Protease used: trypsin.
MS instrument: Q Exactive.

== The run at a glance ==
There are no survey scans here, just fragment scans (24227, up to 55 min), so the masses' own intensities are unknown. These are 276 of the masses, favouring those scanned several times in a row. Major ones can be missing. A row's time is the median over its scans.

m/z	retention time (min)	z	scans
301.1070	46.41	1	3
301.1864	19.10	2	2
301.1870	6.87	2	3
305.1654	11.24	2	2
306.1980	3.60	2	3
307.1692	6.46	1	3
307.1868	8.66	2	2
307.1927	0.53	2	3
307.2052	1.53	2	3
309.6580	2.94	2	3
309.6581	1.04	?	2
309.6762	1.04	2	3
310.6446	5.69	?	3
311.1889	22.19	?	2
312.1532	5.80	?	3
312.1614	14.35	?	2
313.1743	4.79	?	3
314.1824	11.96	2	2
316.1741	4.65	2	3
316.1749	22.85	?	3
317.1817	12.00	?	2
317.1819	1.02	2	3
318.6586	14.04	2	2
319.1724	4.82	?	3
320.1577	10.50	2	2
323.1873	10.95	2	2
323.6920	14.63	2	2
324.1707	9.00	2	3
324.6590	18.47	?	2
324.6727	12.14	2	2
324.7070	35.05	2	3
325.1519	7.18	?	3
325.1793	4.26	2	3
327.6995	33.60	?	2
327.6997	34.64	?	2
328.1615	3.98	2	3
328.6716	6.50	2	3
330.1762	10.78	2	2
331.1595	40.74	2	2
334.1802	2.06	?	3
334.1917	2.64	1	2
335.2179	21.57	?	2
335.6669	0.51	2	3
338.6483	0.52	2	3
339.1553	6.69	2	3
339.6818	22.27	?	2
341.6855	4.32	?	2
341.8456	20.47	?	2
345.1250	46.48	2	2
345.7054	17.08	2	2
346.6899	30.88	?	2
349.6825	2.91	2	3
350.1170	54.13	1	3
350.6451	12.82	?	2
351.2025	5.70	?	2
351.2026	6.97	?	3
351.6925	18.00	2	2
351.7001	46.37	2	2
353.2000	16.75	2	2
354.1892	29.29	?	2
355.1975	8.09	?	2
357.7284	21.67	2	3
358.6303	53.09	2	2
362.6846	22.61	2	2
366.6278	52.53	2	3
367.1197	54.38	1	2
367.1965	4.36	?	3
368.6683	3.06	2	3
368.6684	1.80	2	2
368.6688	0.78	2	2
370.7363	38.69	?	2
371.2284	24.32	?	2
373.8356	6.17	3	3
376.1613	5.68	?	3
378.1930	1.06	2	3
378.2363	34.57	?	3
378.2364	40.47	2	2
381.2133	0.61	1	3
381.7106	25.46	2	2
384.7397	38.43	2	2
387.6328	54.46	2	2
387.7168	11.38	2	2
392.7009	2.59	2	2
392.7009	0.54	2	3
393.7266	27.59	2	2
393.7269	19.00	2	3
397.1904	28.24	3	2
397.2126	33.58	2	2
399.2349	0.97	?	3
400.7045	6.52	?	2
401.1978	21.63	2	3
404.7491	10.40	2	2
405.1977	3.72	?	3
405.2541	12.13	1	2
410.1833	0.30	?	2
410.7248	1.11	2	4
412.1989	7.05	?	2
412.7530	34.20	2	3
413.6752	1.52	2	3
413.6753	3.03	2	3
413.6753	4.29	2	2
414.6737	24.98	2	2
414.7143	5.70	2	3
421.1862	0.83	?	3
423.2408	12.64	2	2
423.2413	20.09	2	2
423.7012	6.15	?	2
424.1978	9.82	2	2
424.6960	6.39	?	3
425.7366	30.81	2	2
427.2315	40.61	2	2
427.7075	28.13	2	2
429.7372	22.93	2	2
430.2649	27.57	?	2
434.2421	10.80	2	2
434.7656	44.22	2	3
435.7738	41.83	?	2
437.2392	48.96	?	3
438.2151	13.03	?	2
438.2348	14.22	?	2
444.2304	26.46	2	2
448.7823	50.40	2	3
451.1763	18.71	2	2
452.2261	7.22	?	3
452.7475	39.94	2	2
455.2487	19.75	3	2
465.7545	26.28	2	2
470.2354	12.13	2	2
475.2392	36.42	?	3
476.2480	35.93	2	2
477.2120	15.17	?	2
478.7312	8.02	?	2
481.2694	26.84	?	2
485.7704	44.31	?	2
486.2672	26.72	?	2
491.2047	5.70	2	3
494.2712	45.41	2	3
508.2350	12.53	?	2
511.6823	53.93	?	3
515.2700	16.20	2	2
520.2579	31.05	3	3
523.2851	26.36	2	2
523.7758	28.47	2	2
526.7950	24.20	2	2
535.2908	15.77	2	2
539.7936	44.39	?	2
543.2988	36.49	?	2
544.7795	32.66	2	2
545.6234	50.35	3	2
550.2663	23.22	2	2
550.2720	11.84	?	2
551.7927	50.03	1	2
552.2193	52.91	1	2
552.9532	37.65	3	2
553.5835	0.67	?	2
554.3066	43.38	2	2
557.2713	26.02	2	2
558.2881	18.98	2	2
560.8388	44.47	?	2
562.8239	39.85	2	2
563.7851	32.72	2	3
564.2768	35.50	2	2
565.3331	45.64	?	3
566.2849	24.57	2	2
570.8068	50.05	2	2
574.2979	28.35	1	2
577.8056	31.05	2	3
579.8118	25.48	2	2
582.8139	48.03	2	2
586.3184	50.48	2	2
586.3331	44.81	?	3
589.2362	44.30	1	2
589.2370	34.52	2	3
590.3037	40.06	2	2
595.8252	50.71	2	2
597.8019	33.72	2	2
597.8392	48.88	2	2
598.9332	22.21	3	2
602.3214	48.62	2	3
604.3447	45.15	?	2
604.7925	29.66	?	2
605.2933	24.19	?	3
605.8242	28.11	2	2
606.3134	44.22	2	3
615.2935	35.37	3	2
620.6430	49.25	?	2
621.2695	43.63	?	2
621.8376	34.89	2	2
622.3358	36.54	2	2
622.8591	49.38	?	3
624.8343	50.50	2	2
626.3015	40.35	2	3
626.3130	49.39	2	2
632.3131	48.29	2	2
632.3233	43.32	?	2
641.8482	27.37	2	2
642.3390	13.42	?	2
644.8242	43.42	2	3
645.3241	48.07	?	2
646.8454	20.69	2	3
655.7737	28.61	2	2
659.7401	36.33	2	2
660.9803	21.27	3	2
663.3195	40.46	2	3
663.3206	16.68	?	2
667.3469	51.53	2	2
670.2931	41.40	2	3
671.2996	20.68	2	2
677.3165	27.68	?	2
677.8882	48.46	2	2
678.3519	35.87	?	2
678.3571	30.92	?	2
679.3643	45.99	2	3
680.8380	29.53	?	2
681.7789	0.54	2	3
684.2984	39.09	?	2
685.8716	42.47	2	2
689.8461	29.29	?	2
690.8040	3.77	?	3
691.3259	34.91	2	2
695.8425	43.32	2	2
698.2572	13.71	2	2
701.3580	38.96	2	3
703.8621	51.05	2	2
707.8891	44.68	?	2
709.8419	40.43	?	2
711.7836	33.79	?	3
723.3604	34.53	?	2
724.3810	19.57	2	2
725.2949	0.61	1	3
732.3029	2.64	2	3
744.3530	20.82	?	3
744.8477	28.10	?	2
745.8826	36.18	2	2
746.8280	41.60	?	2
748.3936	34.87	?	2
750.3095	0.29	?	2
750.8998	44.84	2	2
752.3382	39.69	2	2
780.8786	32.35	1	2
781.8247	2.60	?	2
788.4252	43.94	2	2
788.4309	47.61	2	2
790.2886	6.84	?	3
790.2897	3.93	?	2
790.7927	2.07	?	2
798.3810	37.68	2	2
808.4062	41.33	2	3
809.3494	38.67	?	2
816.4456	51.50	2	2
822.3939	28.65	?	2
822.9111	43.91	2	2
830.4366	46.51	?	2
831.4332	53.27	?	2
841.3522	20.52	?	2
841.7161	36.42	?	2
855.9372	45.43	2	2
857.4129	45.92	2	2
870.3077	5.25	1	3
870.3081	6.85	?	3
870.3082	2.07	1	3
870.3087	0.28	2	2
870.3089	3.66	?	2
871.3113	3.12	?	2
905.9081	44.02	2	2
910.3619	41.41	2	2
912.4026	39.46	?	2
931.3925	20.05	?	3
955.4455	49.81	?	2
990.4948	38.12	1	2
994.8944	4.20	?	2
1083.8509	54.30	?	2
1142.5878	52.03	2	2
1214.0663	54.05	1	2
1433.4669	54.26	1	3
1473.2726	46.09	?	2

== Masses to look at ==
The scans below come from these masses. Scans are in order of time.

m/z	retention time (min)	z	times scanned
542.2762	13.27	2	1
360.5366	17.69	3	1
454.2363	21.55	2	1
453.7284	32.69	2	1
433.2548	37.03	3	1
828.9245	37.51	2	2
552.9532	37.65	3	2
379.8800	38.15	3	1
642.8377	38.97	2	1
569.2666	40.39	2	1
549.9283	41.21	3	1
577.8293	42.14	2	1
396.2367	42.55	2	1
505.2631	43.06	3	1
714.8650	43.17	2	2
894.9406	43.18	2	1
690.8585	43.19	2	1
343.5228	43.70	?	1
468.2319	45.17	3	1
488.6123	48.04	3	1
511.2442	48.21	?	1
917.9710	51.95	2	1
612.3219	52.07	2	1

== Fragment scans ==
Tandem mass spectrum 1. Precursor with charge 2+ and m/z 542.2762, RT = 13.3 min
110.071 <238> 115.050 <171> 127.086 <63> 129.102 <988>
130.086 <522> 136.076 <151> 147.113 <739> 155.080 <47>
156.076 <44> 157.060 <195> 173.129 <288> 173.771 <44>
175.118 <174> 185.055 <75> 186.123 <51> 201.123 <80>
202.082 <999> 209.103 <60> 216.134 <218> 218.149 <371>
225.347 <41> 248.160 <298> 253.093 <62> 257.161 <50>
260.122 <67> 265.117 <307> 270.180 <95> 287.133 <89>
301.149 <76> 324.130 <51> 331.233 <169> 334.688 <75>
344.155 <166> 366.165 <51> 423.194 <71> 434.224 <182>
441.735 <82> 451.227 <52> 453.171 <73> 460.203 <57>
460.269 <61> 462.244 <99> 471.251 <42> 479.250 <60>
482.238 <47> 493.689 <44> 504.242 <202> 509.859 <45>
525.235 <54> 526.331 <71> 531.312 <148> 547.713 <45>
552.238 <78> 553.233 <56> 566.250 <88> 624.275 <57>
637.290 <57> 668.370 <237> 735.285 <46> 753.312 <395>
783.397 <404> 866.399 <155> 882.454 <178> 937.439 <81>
First choice: SNVDHAEIAK 99%
Interpreted peaks:
mz,ion
147.113,y1
218.149,y2
331.233,y3
460.269,y4
531.312,y5
668.370,y6
334.688,y6²⁺
783.397,y7
882.454,y8
441.735,y8²⁺
202.082,b2
301.149,b3
553.233,b5
624.275,b6
753.312,b7
866.399,b8
937.439,b9
129.102,y1-H2O
130.086,y1-NH3
201.123,y2-NH3
185.055,b2-NH3
209.103,int HA
253.093,int DH
324.130,int DHA
423.194,int VDHA
451.227,int HAEI
453.171,int DHAE
110.071,immonium H

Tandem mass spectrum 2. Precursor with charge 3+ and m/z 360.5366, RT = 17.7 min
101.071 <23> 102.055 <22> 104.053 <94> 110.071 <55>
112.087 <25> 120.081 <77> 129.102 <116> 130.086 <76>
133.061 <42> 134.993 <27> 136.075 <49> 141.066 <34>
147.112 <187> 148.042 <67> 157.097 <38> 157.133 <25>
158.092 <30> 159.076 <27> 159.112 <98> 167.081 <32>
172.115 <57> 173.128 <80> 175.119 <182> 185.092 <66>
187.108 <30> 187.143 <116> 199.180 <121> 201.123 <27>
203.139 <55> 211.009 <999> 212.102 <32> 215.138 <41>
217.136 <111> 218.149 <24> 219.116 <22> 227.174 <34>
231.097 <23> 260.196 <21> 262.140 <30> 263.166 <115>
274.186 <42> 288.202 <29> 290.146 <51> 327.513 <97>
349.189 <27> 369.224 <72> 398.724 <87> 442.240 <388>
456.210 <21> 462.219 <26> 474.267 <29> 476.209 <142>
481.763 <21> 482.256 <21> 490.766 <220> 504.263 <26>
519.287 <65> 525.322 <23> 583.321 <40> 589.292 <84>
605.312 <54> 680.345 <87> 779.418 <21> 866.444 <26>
First choice: VPSVGDRPPR 99%
Interpreted peaks:
mz,ion
175.119,y1
369.224,y3
525.322,y4
263.166,y4²⁺
349.189,y6²⁺
398.724,y7²⁺
442.240,y8²⁺
490.766,y9²⁺
327.513,y9³⁺
158.092,y1-NH3
680.345,y6-NH3
779.418,y7-NH3
866.444,y8-NH3
481.763,y9-H2O²⁺
482.256,y9-NH3²⁺
456.210,int PSVGD
112.087,immonium R-NH3

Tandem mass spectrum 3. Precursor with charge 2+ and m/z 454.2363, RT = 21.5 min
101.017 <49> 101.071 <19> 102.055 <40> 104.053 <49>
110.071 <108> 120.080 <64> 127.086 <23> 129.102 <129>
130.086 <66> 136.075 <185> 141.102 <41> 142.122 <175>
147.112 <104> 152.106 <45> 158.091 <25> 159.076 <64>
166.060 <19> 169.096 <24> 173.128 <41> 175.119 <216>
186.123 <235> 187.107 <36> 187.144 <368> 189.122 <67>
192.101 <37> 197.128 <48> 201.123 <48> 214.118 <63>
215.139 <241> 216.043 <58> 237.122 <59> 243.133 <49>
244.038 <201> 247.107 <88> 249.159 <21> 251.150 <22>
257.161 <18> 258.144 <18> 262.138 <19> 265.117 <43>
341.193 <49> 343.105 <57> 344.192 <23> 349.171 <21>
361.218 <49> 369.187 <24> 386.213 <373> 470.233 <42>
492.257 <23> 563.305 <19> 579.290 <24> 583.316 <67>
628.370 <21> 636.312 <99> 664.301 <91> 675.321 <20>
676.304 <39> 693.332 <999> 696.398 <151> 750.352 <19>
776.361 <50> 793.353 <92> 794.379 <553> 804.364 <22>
First choice: ITGGSMSVR 99%
Interpreted peaks:
mz,ion
175.119,y1
361.218,y3
492.257,y4
579.290,y5
636.312,y6
693.332,y7
794.379,y8
215.139,b2
158.091,y1-NH3
257.161,y2-NH3
344.192,y3-NH3
675.321,y7-H2O
676.304,y7-NH3
197.128,b2-H2O
187.144,a2
159.076,int TG
169.096,int SV-H2O
187.107,int SV
104.053,immonium M

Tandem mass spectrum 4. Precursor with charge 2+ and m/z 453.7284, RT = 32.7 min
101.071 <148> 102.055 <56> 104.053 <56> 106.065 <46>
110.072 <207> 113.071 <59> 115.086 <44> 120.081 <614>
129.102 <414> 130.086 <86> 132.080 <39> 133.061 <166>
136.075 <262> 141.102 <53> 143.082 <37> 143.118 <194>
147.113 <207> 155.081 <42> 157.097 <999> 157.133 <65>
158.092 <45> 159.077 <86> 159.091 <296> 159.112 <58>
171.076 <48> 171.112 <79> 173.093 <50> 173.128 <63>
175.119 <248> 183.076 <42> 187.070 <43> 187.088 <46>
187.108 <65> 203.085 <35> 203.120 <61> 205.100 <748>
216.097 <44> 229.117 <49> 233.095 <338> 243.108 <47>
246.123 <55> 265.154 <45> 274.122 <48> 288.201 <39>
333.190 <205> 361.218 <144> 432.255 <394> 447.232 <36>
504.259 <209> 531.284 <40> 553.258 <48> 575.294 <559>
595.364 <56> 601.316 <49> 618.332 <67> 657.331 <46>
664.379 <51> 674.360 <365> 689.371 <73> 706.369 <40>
First choice: TMVAGNWK 99%
Interpreted peaks:
mz,ion
147.113,y1
333.190,y2
447.232,y3
504.259,y4
575.294,y5
674.360,y6
233.095,b2
129.102,y1-H2O
130.086,y1-NH3
657.331,y6-NH3
205.100,a2
243.108,int AGN
104.053,immonium M
159.091,immonium W

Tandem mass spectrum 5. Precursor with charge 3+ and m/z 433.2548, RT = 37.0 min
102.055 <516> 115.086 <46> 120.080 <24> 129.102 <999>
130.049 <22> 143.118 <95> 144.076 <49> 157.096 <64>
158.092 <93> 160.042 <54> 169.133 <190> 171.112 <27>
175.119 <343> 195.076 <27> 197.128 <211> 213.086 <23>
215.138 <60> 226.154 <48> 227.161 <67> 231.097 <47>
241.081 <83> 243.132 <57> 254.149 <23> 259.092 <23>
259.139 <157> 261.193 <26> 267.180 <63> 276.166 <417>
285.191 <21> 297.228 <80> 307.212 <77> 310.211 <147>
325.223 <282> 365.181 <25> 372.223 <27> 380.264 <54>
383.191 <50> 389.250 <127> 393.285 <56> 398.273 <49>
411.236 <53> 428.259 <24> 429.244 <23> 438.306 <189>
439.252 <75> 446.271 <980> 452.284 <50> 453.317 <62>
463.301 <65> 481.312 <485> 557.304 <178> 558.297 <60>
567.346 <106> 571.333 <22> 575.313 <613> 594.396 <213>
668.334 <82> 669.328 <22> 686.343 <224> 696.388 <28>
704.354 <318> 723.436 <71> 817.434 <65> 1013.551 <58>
First choice: GVKPVLEEGLTR 99%
Interpreted peaks:
mz,ion
175.119,y1
276.166,y2
389.250,y3
446.271,y4
575.313,y5
704.354,y6
817.434,y7
1013.551,y9
571.333,y10²⁺
157.096,b2
285.191,b3
481.312,b5
594.396,b6
723.436,b7
158.092,y1-NH3
259.139,y2-NH3
372.223,y3-NH3
428.259,y4-H2O
429.244,y4-NH3
557.304,y5-H2O
686.343,y6-H2O
267.180,b3-H2O
463.301,b5-H2O
129.102,a2
453.317,a5
143.118,int GL-CO
169.133,int PV-CO
171.112,int GL
197.128,int PV
215.138,int LT
226.154,int KP
231.097,int EE-CO
241.081,int EE-H2O
243.132,int LE
259.092,int EE
310.211,int PVL
325.223,int VKP
438.306,int KPVL
439.252,int PVLE
102.055,immonium E

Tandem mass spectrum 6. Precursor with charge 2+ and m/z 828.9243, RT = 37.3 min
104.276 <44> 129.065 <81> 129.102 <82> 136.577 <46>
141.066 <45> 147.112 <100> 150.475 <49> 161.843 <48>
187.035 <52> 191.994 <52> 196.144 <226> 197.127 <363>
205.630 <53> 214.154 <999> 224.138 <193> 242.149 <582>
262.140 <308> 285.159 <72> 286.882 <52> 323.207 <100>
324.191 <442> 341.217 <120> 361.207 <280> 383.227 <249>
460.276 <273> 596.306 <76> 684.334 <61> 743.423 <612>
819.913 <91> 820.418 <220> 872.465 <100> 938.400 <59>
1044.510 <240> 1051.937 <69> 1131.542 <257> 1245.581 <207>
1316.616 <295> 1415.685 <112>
First choice: QIVANSGDEPSVVVDK 99%
Interpreted peaks:
mz,ion
147.112,y1
262.140,y2
361.207,y3
460.276,y4
743.423,y7
872.465,y8
1044.510,y10
1131.542,y11
1245.581,y12
1316.616,y13
1415.685,y14
242.149,b2
341.217,b3
129.102,y1-H2O
224.138,b2-H2O
323.207,b3-H2O
324.191,b3-NH3
596.306,b6-NH3
214.154,a2
819.913,p-H2O²⁺
820.418,p-NH3²⁺
383.227,int PSVV

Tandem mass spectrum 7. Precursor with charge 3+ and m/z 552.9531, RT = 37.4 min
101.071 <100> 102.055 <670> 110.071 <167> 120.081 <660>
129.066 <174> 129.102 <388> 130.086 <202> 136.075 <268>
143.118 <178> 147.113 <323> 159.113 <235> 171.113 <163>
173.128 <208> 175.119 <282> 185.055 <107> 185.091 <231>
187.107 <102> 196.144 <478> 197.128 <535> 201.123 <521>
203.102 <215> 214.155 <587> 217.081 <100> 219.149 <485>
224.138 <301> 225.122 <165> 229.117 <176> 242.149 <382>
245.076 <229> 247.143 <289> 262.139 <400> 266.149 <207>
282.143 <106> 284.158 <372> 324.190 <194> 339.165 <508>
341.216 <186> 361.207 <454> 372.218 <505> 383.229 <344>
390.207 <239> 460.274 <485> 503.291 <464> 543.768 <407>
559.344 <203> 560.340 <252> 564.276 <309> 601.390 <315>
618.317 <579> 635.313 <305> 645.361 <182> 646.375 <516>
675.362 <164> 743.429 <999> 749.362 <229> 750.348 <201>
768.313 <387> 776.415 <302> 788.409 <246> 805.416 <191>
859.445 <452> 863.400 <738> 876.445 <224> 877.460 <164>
The same neutral mass as scan 6, at another charge and at about the same time. Recurring here: that scan's b2, b3, y1, y2, y3, y4 and y7.
First choice: QIVANSGDEPSVVVDK 99%
Interpreted peaks:
mz,ion
147.113,y1
262.139,y2
361.207,y3
460.274,y4
559.344,y5
646.375,y6
743.429,y7
372.218,y7²⁺
242.149,b2
341.216,b3
129.102,y1-H2O
130.086,y1-NH3
224.138,b2-H2O
225.122,b2-NH3
324.190,b3-NH3
101.071,a1
214.155,a2
266.149,int PSV-H2O
284.158,int PSV
383.229,int PSVV
102.055,immonium E
Probably co-isolated: QLNMDLSQR (2+, m/z 552.78): y1 175.119, y3 390.207, y4 503.291, y5 618.317, y6 749.362, y7 863.400

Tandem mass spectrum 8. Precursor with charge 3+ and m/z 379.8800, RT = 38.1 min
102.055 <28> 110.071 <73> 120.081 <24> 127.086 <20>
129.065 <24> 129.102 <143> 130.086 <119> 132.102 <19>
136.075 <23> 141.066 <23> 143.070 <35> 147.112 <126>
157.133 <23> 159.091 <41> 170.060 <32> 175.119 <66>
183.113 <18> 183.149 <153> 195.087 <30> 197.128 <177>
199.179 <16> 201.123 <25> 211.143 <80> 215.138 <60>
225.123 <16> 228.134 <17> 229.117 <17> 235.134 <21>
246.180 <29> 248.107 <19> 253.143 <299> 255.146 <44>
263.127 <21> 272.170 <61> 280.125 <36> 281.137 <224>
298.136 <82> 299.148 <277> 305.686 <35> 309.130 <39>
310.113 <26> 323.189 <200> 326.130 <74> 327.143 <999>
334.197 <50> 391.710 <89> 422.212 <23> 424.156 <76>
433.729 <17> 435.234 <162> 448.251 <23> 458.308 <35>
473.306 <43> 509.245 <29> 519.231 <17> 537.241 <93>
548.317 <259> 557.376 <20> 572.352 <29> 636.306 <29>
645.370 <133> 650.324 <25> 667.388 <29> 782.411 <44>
First choice: ELLDGHNLVK 90%
Interpreted peaks:
mz,ion
147.112,y1
246.180,y2
473.306,y4
305.686,y5²⁺
667.388,y6
334.197,y6²⁺
782.411,y7
391.710,y7²⁺
448.251,y8²⁺
129.102,y1-H2O
130.086,y1-NH3
225.123,b2-H2O
102.055,a1
215.138,a2
110.071,immonium H

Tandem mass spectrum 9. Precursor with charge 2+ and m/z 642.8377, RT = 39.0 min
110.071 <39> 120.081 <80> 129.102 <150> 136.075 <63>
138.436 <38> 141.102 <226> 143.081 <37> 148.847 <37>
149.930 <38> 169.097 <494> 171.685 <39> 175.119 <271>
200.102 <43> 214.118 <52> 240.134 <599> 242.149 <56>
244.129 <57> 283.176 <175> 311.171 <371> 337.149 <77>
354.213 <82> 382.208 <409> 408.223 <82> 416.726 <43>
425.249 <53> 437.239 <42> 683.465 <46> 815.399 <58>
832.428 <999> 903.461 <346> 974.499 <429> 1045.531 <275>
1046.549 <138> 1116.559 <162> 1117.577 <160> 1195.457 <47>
First choice: APAAAAPVFAAGDR 90%
Interpreted peaks:
mz,ion
175.119,y1
832.428,y8
416.726,y8²⁺
903.461,y9
974.499,y10
1045.531,y11
1116.559,y12
169.097,b2
240.134,b3
311.171,b4
382.208,b5
815.399,y8-NH3
141.102,a2
283.176,a4
354.213,a5
143.081,int AA
200.102,int AAG
214.118,int AAA
120.081,immonium F

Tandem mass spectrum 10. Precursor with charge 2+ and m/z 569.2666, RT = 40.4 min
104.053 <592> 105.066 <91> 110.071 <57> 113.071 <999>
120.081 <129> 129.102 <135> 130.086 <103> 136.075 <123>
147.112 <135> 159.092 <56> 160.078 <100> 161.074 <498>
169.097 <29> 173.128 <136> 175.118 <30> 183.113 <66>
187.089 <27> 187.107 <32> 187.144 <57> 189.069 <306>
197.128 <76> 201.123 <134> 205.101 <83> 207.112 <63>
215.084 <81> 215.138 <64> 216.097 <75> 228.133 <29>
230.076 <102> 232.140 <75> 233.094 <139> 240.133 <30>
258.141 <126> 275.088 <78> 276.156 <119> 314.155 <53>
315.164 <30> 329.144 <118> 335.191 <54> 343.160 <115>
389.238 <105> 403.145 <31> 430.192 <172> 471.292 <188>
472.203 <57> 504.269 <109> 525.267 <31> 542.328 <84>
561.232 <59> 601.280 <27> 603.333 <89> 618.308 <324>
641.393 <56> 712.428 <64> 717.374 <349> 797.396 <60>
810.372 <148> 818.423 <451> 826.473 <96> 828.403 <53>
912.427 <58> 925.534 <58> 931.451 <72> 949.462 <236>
First choice: GMMTVNDIEK 99%
Interpreted peaks:
mz,ion
147.112,y1
276.156,y2
389.238,y3
504.269,y4
618.308,y5
717.374,y6
818.423,y7
949.462,y8
189.069,b2
129.102,y1-H2O
130.086,y1-NH3
258.141,y2-H2O
601.280,y5-NH3
931.451,y8-H2O
403.145,b4-H2O
161.074,a2
173.128,int TV-CO
183.113,int TV-H2O
201.123,int TV
205.101,int MT-CO
215.084,int MT-H2O
230.076,int ND
233.094,int MT
315.164,int TVN
329.144,int VND
343.160,int NDI
430.192,int TVND
472.203,int NDIE
104.053,immonium M

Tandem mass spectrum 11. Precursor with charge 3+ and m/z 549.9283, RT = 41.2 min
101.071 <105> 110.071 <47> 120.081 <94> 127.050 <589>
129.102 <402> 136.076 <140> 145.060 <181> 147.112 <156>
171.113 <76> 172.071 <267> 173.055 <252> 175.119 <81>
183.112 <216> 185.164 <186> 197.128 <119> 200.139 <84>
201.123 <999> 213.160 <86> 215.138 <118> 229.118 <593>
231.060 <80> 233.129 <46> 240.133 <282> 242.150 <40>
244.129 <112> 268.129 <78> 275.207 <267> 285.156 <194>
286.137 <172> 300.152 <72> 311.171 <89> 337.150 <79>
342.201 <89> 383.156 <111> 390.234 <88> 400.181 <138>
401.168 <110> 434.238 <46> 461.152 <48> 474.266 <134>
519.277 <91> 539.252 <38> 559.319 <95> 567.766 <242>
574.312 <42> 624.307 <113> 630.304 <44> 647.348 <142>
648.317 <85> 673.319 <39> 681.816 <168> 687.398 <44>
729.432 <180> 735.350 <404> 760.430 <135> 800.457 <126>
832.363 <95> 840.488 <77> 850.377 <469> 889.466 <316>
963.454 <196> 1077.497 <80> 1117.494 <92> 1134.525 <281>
First choice: GDLDLGNLDSEEDKK 99%
Interpreted peaks:
mz,ion
147.112,y1
275.207,y2
390.234,y3
519.277,y4
648.317,y5
735.350,y6
850.377,y7
963.454,y8
1077.497,y9
539.252,y9²⁺
1134.525,y10
567.766,y10²⁺
624.307,y11²⁺
681.816,y12²⁺
173.055,b2
286.137,b3
401.168,b4
129.102,y1-H2O
630.304,y5-H2O
832.363,y7-H2O
1117.494,y10-NH3
268.129,b3-H2O
383.156,b4-H2O
145.060,a2
285.156,int LGN
342.201,int LDL
400.181,int DLGN
461.152,int DSEE

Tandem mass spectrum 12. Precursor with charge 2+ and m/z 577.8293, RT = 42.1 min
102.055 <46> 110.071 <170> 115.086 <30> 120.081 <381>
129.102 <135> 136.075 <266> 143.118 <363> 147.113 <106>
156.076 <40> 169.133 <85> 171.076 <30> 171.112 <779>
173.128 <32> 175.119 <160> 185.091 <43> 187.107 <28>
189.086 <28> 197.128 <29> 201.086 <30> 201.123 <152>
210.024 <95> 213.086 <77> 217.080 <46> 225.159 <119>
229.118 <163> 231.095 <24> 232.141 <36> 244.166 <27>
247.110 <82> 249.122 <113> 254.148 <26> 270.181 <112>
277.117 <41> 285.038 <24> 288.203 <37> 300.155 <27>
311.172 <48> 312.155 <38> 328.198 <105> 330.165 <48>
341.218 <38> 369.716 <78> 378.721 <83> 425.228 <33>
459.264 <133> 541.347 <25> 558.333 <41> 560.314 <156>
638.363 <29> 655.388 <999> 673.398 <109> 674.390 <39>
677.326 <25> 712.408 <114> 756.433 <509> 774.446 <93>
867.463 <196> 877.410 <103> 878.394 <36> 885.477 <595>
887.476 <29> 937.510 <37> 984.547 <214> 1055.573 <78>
First choice: VAVETPVNLGR 99%
Interpreted peaks:
mz,ion
175.119,y1
232.141,y2
459.264,y4
558.333,y5
655.388,y6
328.198,y6²⁺
756.433,y7
378.721,y7²⁺
885.477,y8
984.547,y9
1055.573,y10
171.112,b2
270.181,b3
638.363,y6-NH3
369.716,y7-H2O²⁺
867.463,y8-H2O
143.118,a2
169.133,int PV-CO
197.128,int PV
201.123,int VE-CO
213.086,int ET-H2O
229.118,int VE
231.095,int ET
300.155,int AVE
311.172,int PVN
312.155,int VET-H2O
330.165,int VET
102.055,immonium E

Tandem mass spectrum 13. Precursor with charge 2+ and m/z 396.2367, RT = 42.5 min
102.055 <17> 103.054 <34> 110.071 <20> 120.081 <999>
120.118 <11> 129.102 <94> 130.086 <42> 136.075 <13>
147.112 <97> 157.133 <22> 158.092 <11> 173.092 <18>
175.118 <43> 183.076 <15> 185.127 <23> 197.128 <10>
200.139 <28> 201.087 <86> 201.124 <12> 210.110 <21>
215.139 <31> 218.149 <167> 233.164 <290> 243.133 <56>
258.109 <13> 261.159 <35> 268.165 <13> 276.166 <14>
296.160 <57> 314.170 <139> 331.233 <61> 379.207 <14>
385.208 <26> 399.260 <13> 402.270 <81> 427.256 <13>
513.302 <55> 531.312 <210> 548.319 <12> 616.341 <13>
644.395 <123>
First choice: FLEALAK 99%
Interpreted peaks:
mz,ion
147.112,y1
218.149,y2
331.233,y3
402.270,y4
531.312,y5
644.395,y6
261.159,b2
129.102,y1-H2O
130.086,y1-NH3
200.139,y2-H2O
201.124,y2-NH3
513.302,y5-H2O
233.164,a2
157.133,int AL-CO
173.092,int EA-CO
183.076,int EA-H2O
185.127,int AL
201.087,int EA
215.139,int LE-CO
243.133,int LE
296.160,int LEA-H2O
314.170,int LEA
385.208,int EALA
427.256,int LEAL
102.055,immonium E
120.081,immonium F

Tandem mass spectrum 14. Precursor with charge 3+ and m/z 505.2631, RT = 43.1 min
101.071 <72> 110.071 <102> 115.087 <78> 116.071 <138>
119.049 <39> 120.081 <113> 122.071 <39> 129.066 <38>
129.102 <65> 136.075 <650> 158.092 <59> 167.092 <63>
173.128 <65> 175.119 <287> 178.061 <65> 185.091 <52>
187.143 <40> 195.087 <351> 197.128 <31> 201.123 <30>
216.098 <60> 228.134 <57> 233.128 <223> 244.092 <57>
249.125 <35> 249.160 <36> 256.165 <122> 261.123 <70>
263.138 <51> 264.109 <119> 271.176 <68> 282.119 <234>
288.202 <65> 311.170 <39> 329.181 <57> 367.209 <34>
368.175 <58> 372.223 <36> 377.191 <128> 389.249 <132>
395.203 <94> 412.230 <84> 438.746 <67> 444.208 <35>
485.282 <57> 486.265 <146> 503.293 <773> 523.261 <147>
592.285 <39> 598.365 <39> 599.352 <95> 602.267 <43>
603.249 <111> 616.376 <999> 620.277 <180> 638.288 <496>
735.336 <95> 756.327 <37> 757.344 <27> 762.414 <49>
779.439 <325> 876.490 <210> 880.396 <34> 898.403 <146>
First choice: GHSLQDPYLNTLR 99%
Interpreted peaks:
mz,ion
175.119,y1
288.202,y2
389.249,y3
503.293,y4
616.376,y5
779.439,y6
876.490,y7
438.746,y7²⁺
195.087,b2
282.119,b3
395.203,b4
523.261,b5
638.288,b6
735.336,b7
368.175,b7²⁺
898.403,b8
158.092,y1-NH3
271.176,y2-NH3
372.223,y3-NH3
485.282,y4-H2O
486.265,y4-NH3
598.365,y5-H2O
599.352,y5-NH3
762.414,y6-NH3
264.109,b3-H2O
377.191,b4-H2O
620.277,b6-H2O
880.396,b8-H2O
167.092,a2
367.209,a4
173.128,int SL-CO
201.123,int SL
216.098,int NT
228.134,int LN
233.128,int PY-CO
244.092,int QD
261.123,int PY
311.170,int SLQ-H2O
329.181,int SLQ
444.208,int SLQD
101.071,immonium Q
110.071,immonium H
136.075,immonium Y

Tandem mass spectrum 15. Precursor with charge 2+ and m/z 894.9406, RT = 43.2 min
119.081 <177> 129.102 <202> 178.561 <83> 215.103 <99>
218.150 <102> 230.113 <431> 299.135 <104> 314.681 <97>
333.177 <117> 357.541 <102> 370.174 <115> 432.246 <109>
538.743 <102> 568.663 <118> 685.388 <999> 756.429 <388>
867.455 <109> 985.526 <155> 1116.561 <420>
First choice: TQSAADVMTQAPGVVDAK 90%
Interpreted peaks:
mz,ion
218.150,y2
333.177,y3
432.246,y4
685.388,y7
756.429,y8
985.526,y10
1116.561,y11
230.113,b2
129.102,y1-H2O
867.455,y9-NH3
299.135,b3-H2O
370.174,b4-H2O
215.103,int DV

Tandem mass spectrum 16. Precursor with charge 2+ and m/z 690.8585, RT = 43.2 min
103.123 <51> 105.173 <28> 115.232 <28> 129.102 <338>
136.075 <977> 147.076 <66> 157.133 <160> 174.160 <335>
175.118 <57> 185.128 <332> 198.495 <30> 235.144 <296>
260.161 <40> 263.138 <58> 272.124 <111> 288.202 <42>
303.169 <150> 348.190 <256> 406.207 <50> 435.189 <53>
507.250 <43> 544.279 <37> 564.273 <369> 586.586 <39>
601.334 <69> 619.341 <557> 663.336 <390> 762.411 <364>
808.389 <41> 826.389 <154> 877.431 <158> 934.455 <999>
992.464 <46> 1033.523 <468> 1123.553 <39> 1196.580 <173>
First choice: IAYVGDVVGTGSSR 99%
Interpreted peaks:
mz,ion
175.118,y1
406.207,y4
507.250,y5
564.273,y6
663.336,y7
762.411,y8
877.431,y9
934.455,y10
1033.523,y11
1196.580,y12
185.128,b2
348.190,b3
157.133,a2
235.144,int YV-CO
263.138,int YV
272.124,int VGD
435.189,int YVGD
136.075,immonium Y

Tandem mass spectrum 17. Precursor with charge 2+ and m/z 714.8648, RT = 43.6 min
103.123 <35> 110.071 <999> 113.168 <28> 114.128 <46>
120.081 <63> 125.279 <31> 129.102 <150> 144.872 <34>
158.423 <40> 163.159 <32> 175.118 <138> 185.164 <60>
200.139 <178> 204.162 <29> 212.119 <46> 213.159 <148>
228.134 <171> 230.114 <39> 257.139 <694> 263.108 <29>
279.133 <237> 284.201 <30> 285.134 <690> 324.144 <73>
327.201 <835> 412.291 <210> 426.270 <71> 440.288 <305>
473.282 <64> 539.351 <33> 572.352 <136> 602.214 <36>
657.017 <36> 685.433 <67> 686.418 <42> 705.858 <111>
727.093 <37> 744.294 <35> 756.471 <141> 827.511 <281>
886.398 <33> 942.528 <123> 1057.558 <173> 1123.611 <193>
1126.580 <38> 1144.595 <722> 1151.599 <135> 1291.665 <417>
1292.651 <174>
First choice: HFSDDAAIVGGIAR 99%
Interpreted peaks:
mz,ion
175.118,y1
473.282,y5
572.352,y6
685.433,y7
756.471,y8
827.511,y9
942.528,y10
1057.558,y11
1144.595,y12
1291.665,y13
285.134,b2
602.214,b5
744.294,b7
1126.580,y12-H2O
257.139,a2
705.858,p-H2O²⁺
185.164,int IV-CO
213.159,int IV
228.134,int GGI
327.201,int IVGG
110.071,immonium H
120.081,immonium F

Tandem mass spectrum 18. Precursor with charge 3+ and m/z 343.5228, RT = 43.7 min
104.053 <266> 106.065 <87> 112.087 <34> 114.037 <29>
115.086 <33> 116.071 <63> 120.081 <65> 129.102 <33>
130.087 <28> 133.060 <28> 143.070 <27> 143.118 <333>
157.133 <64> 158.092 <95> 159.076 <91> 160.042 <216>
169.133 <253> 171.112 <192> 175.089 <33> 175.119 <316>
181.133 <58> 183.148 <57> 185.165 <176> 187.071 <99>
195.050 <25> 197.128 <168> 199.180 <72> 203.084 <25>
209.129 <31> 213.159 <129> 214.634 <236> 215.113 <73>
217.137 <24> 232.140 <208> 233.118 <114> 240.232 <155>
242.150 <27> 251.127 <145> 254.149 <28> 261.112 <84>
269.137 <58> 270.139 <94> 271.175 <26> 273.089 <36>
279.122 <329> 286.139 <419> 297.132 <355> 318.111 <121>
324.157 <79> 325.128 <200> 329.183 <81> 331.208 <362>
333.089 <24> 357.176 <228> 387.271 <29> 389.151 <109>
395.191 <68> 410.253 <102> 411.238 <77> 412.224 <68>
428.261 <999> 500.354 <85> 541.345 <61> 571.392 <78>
First choice: AVDAMIPVGR 99%
Interpreted peaks:
mz,ion
175.119,y1
232.140,y2
331.208,y3
428.261,y4
214.634,y4²⁺
541.345,y5
271.175,y5²⁺
171.112,b2
286.139,b3
357.176,b4
158.092,y1-NH3
215.113,y2-NH3
410.253,y4-H2O
411.238,y4-NH3
143.118,a2
329.183,a4
159.076,int DA-CO
169.133,int PV-CO
175.089,int AM-CO
187.071,int DA
197.128,int PV
203.084,int AM
254.149,int PVG
318.111,int DAM
104.053,immonium M
112.087,immonium R-NH3

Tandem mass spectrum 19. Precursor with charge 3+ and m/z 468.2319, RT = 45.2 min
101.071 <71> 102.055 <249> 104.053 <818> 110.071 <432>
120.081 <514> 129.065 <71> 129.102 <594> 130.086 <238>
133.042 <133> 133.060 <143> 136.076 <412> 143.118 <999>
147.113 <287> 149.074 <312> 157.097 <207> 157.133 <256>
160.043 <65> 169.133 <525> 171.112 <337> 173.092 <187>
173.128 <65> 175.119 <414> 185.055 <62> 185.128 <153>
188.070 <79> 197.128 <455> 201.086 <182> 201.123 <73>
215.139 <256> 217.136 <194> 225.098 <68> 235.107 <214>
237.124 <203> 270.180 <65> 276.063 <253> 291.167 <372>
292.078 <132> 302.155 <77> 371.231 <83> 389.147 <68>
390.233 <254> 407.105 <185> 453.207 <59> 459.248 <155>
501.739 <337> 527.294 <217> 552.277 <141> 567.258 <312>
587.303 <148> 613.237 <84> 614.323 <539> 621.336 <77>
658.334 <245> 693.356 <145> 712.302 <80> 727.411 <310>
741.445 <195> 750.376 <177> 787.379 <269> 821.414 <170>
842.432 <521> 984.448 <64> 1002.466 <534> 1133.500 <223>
First choice: VGIMC(+57.02)DLSHVGSK 99%
Interpreted peaks:
mz,ion
147.113,y1
291.167,y3
390.233,y4
527.294,y5
614.323,y6
727.411,y7
842.432,y8
1002.466,y9
501.739,y9²⁺
1133.500,y10
567.258,y10²⁺
157.097,b2
270.180,b3
130.086,y1-NH3
984.448,y9-H2O
129.102,a2
143.118,int GI-CO
171.112,int GI
173.128,int LS-CO
201.123,int LS
225.098,int SH
276.063,int C(+57.02)D
292.078,int MC(+57.02)
302.155,int GIM
389.147,int C(+57.02)DL
407.105,int MC(+57.02)D
453.207,int DLSH
104.053,immonium M
110.071,immonium H
133.042,immonium C(cam)

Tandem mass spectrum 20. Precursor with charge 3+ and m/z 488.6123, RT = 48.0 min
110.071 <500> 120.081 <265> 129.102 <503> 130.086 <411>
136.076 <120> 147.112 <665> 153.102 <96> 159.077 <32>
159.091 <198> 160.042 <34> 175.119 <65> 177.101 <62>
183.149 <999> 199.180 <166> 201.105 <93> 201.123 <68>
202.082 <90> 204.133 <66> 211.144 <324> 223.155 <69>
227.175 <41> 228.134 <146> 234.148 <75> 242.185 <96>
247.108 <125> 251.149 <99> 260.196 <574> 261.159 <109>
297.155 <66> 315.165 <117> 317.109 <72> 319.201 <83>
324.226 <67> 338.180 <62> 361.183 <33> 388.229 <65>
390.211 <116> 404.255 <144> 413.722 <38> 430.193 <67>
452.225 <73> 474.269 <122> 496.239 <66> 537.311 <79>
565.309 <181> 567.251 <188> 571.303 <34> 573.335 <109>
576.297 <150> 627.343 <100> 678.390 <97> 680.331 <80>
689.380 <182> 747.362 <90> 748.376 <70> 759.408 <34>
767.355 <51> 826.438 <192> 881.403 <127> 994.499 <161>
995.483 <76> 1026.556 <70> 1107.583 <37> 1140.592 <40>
First choice: PIINSLHINSDIK 99%
Interpreted peaks:
mz,ion
147.112,y1
260.196,y2
576.297,y5
689.380,y6
826.438,y7
413.722,y7²⁺
1026.556,y9
1140.592,y10
627.343,y11²⁺
211.144,b2
324.226,b3
388.229,b7²⁺
129.102,y1-H2O
130.086,y1-NH3
242.185,y2-H2O
183.149,a2
199.180,int II-CO
201.123,int SL
202.082,int NS
223.155,int LH-CO
227.175,int II
228.134,int IN
251.149,int LH
297.155,int INS-H2O
315.165,int INS
317.109,int NSD
338.180,int SLH
430.193,int INSD
452.225,int NSLH
110.071,immonium H

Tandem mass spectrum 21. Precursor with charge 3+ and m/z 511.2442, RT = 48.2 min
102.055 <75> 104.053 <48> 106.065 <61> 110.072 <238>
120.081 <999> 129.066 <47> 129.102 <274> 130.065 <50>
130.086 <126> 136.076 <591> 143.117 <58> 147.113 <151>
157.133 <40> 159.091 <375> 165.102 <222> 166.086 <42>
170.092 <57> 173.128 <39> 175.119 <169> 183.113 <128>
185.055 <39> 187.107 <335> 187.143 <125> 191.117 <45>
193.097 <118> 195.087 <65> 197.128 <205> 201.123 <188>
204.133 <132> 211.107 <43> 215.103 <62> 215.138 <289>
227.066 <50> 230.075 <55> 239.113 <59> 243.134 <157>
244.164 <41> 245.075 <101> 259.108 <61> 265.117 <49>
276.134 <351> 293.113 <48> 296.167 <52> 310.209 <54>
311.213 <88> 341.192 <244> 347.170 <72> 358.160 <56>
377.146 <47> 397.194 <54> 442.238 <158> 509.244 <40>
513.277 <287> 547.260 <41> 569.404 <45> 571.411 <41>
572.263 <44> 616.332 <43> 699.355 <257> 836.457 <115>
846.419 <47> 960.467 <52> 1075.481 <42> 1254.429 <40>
First choice: IEDVDNFWATHGK 99%
Interpreted peaks:
mz,ion
147.113,y1
204.133,y2
341.192,y3
442.238,y4
513.277,y5
699.355,y6
846.419,y7
960.467,y8
243.134,b2
358.160,b3
129.102,y1-H2O
130.086,y1-NH3
187.107,y2-NH3
215.138,a2
195.087,int HG
215.103,int DV
227.066,int ED-H2O
230.075,int DN
239.113,int TH
245.075,int ED
377.146,int DNF
102.055,immonium E
110.072,immonium H
120.081,immonium F
159.091,immonium W

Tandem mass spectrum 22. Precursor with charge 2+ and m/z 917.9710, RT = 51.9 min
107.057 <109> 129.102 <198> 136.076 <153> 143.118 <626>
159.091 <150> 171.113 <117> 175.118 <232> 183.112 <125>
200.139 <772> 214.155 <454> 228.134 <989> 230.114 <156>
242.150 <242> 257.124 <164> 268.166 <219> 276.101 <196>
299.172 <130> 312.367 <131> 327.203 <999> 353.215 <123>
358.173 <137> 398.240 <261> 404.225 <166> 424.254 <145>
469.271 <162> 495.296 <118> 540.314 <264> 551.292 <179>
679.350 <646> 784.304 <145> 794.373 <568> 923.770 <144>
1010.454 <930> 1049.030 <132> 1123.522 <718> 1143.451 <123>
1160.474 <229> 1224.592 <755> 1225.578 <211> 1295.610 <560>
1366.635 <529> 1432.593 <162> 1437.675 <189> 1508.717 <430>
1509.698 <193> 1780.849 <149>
First choice: NLVAAAATISDEQFTQR 98%
Interpreted peaks:
mz,ion
175.118,y1
404.225,y3
551.292,y4
679.350,y5
1010.454,y8
1123.522,y9
1224.592,y10
1295.610,y11
1366.635,y12
1437.675,y13
1508.717,y14
228.134,b2
327.203,b3
398.240,b4
469.271,b5
540.314,b6
200.139,a2
143.118,int VA-CO
171.113,int VA
230.114,int TQ
242.150,int VAA

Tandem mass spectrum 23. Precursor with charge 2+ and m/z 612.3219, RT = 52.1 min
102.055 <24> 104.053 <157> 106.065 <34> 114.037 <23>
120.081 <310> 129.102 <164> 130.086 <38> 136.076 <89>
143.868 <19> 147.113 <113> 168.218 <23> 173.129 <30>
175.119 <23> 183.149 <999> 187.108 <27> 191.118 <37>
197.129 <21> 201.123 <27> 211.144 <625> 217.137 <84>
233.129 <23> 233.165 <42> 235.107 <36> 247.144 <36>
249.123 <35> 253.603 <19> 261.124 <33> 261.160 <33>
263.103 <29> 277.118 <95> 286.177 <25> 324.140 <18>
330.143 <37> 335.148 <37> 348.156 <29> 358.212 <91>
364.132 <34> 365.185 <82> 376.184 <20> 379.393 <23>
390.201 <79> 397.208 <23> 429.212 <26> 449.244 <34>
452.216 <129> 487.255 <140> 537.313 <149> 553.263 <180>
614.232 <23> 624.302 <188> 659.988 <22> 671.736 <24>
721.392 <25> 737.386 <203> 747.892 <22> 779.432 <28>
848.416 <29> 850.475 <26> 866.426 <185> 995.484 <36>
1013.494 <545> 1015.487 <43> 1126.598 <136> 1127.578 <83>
First choice: no peptide assigned

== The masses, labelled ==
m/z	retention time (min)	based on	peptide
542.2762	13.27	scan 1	SNVDHAEIAK
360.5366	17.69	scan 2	VPSVGDRPPR
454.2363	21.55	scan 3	ITGGSMSVR
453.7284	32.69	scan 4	TMVAGNWK
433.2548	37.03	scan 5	GVKPVLEEGLTR
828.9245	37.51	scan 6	QIVANSGDEPSVVVDK
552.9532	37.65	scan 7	QIVANSGDEPSVVVDK
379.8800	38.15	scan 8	ELLDGHNLVK
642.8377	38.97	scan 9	APAAAAPVFAAGDR
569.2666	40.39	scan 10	GMMTVNDIEK
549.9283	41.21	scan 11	GDLDLGNLDSEEDKK
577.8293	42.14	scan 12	VAVETPVNLGR
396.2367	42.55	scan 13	FLEALAK
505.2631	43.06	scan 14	GHSLQDPYLNTLR
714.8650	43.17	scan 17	HFSDDAAIVGGIAR
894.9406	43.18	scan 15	TQSAADVMTQAPGVVDAK
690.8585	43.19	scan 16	IAYVGDVVGTGSSR
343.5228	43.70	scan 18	AVDAMIPVGR
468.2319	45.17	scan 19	VGIMC(+57.02)DLSHVGSK
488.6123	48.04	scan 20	PIINSLHINSDIK
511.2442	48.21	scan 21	IEDVDNFWATHGK
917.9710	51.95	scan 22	NLVAAAATISDEQFTQR
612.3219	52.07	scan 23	unknown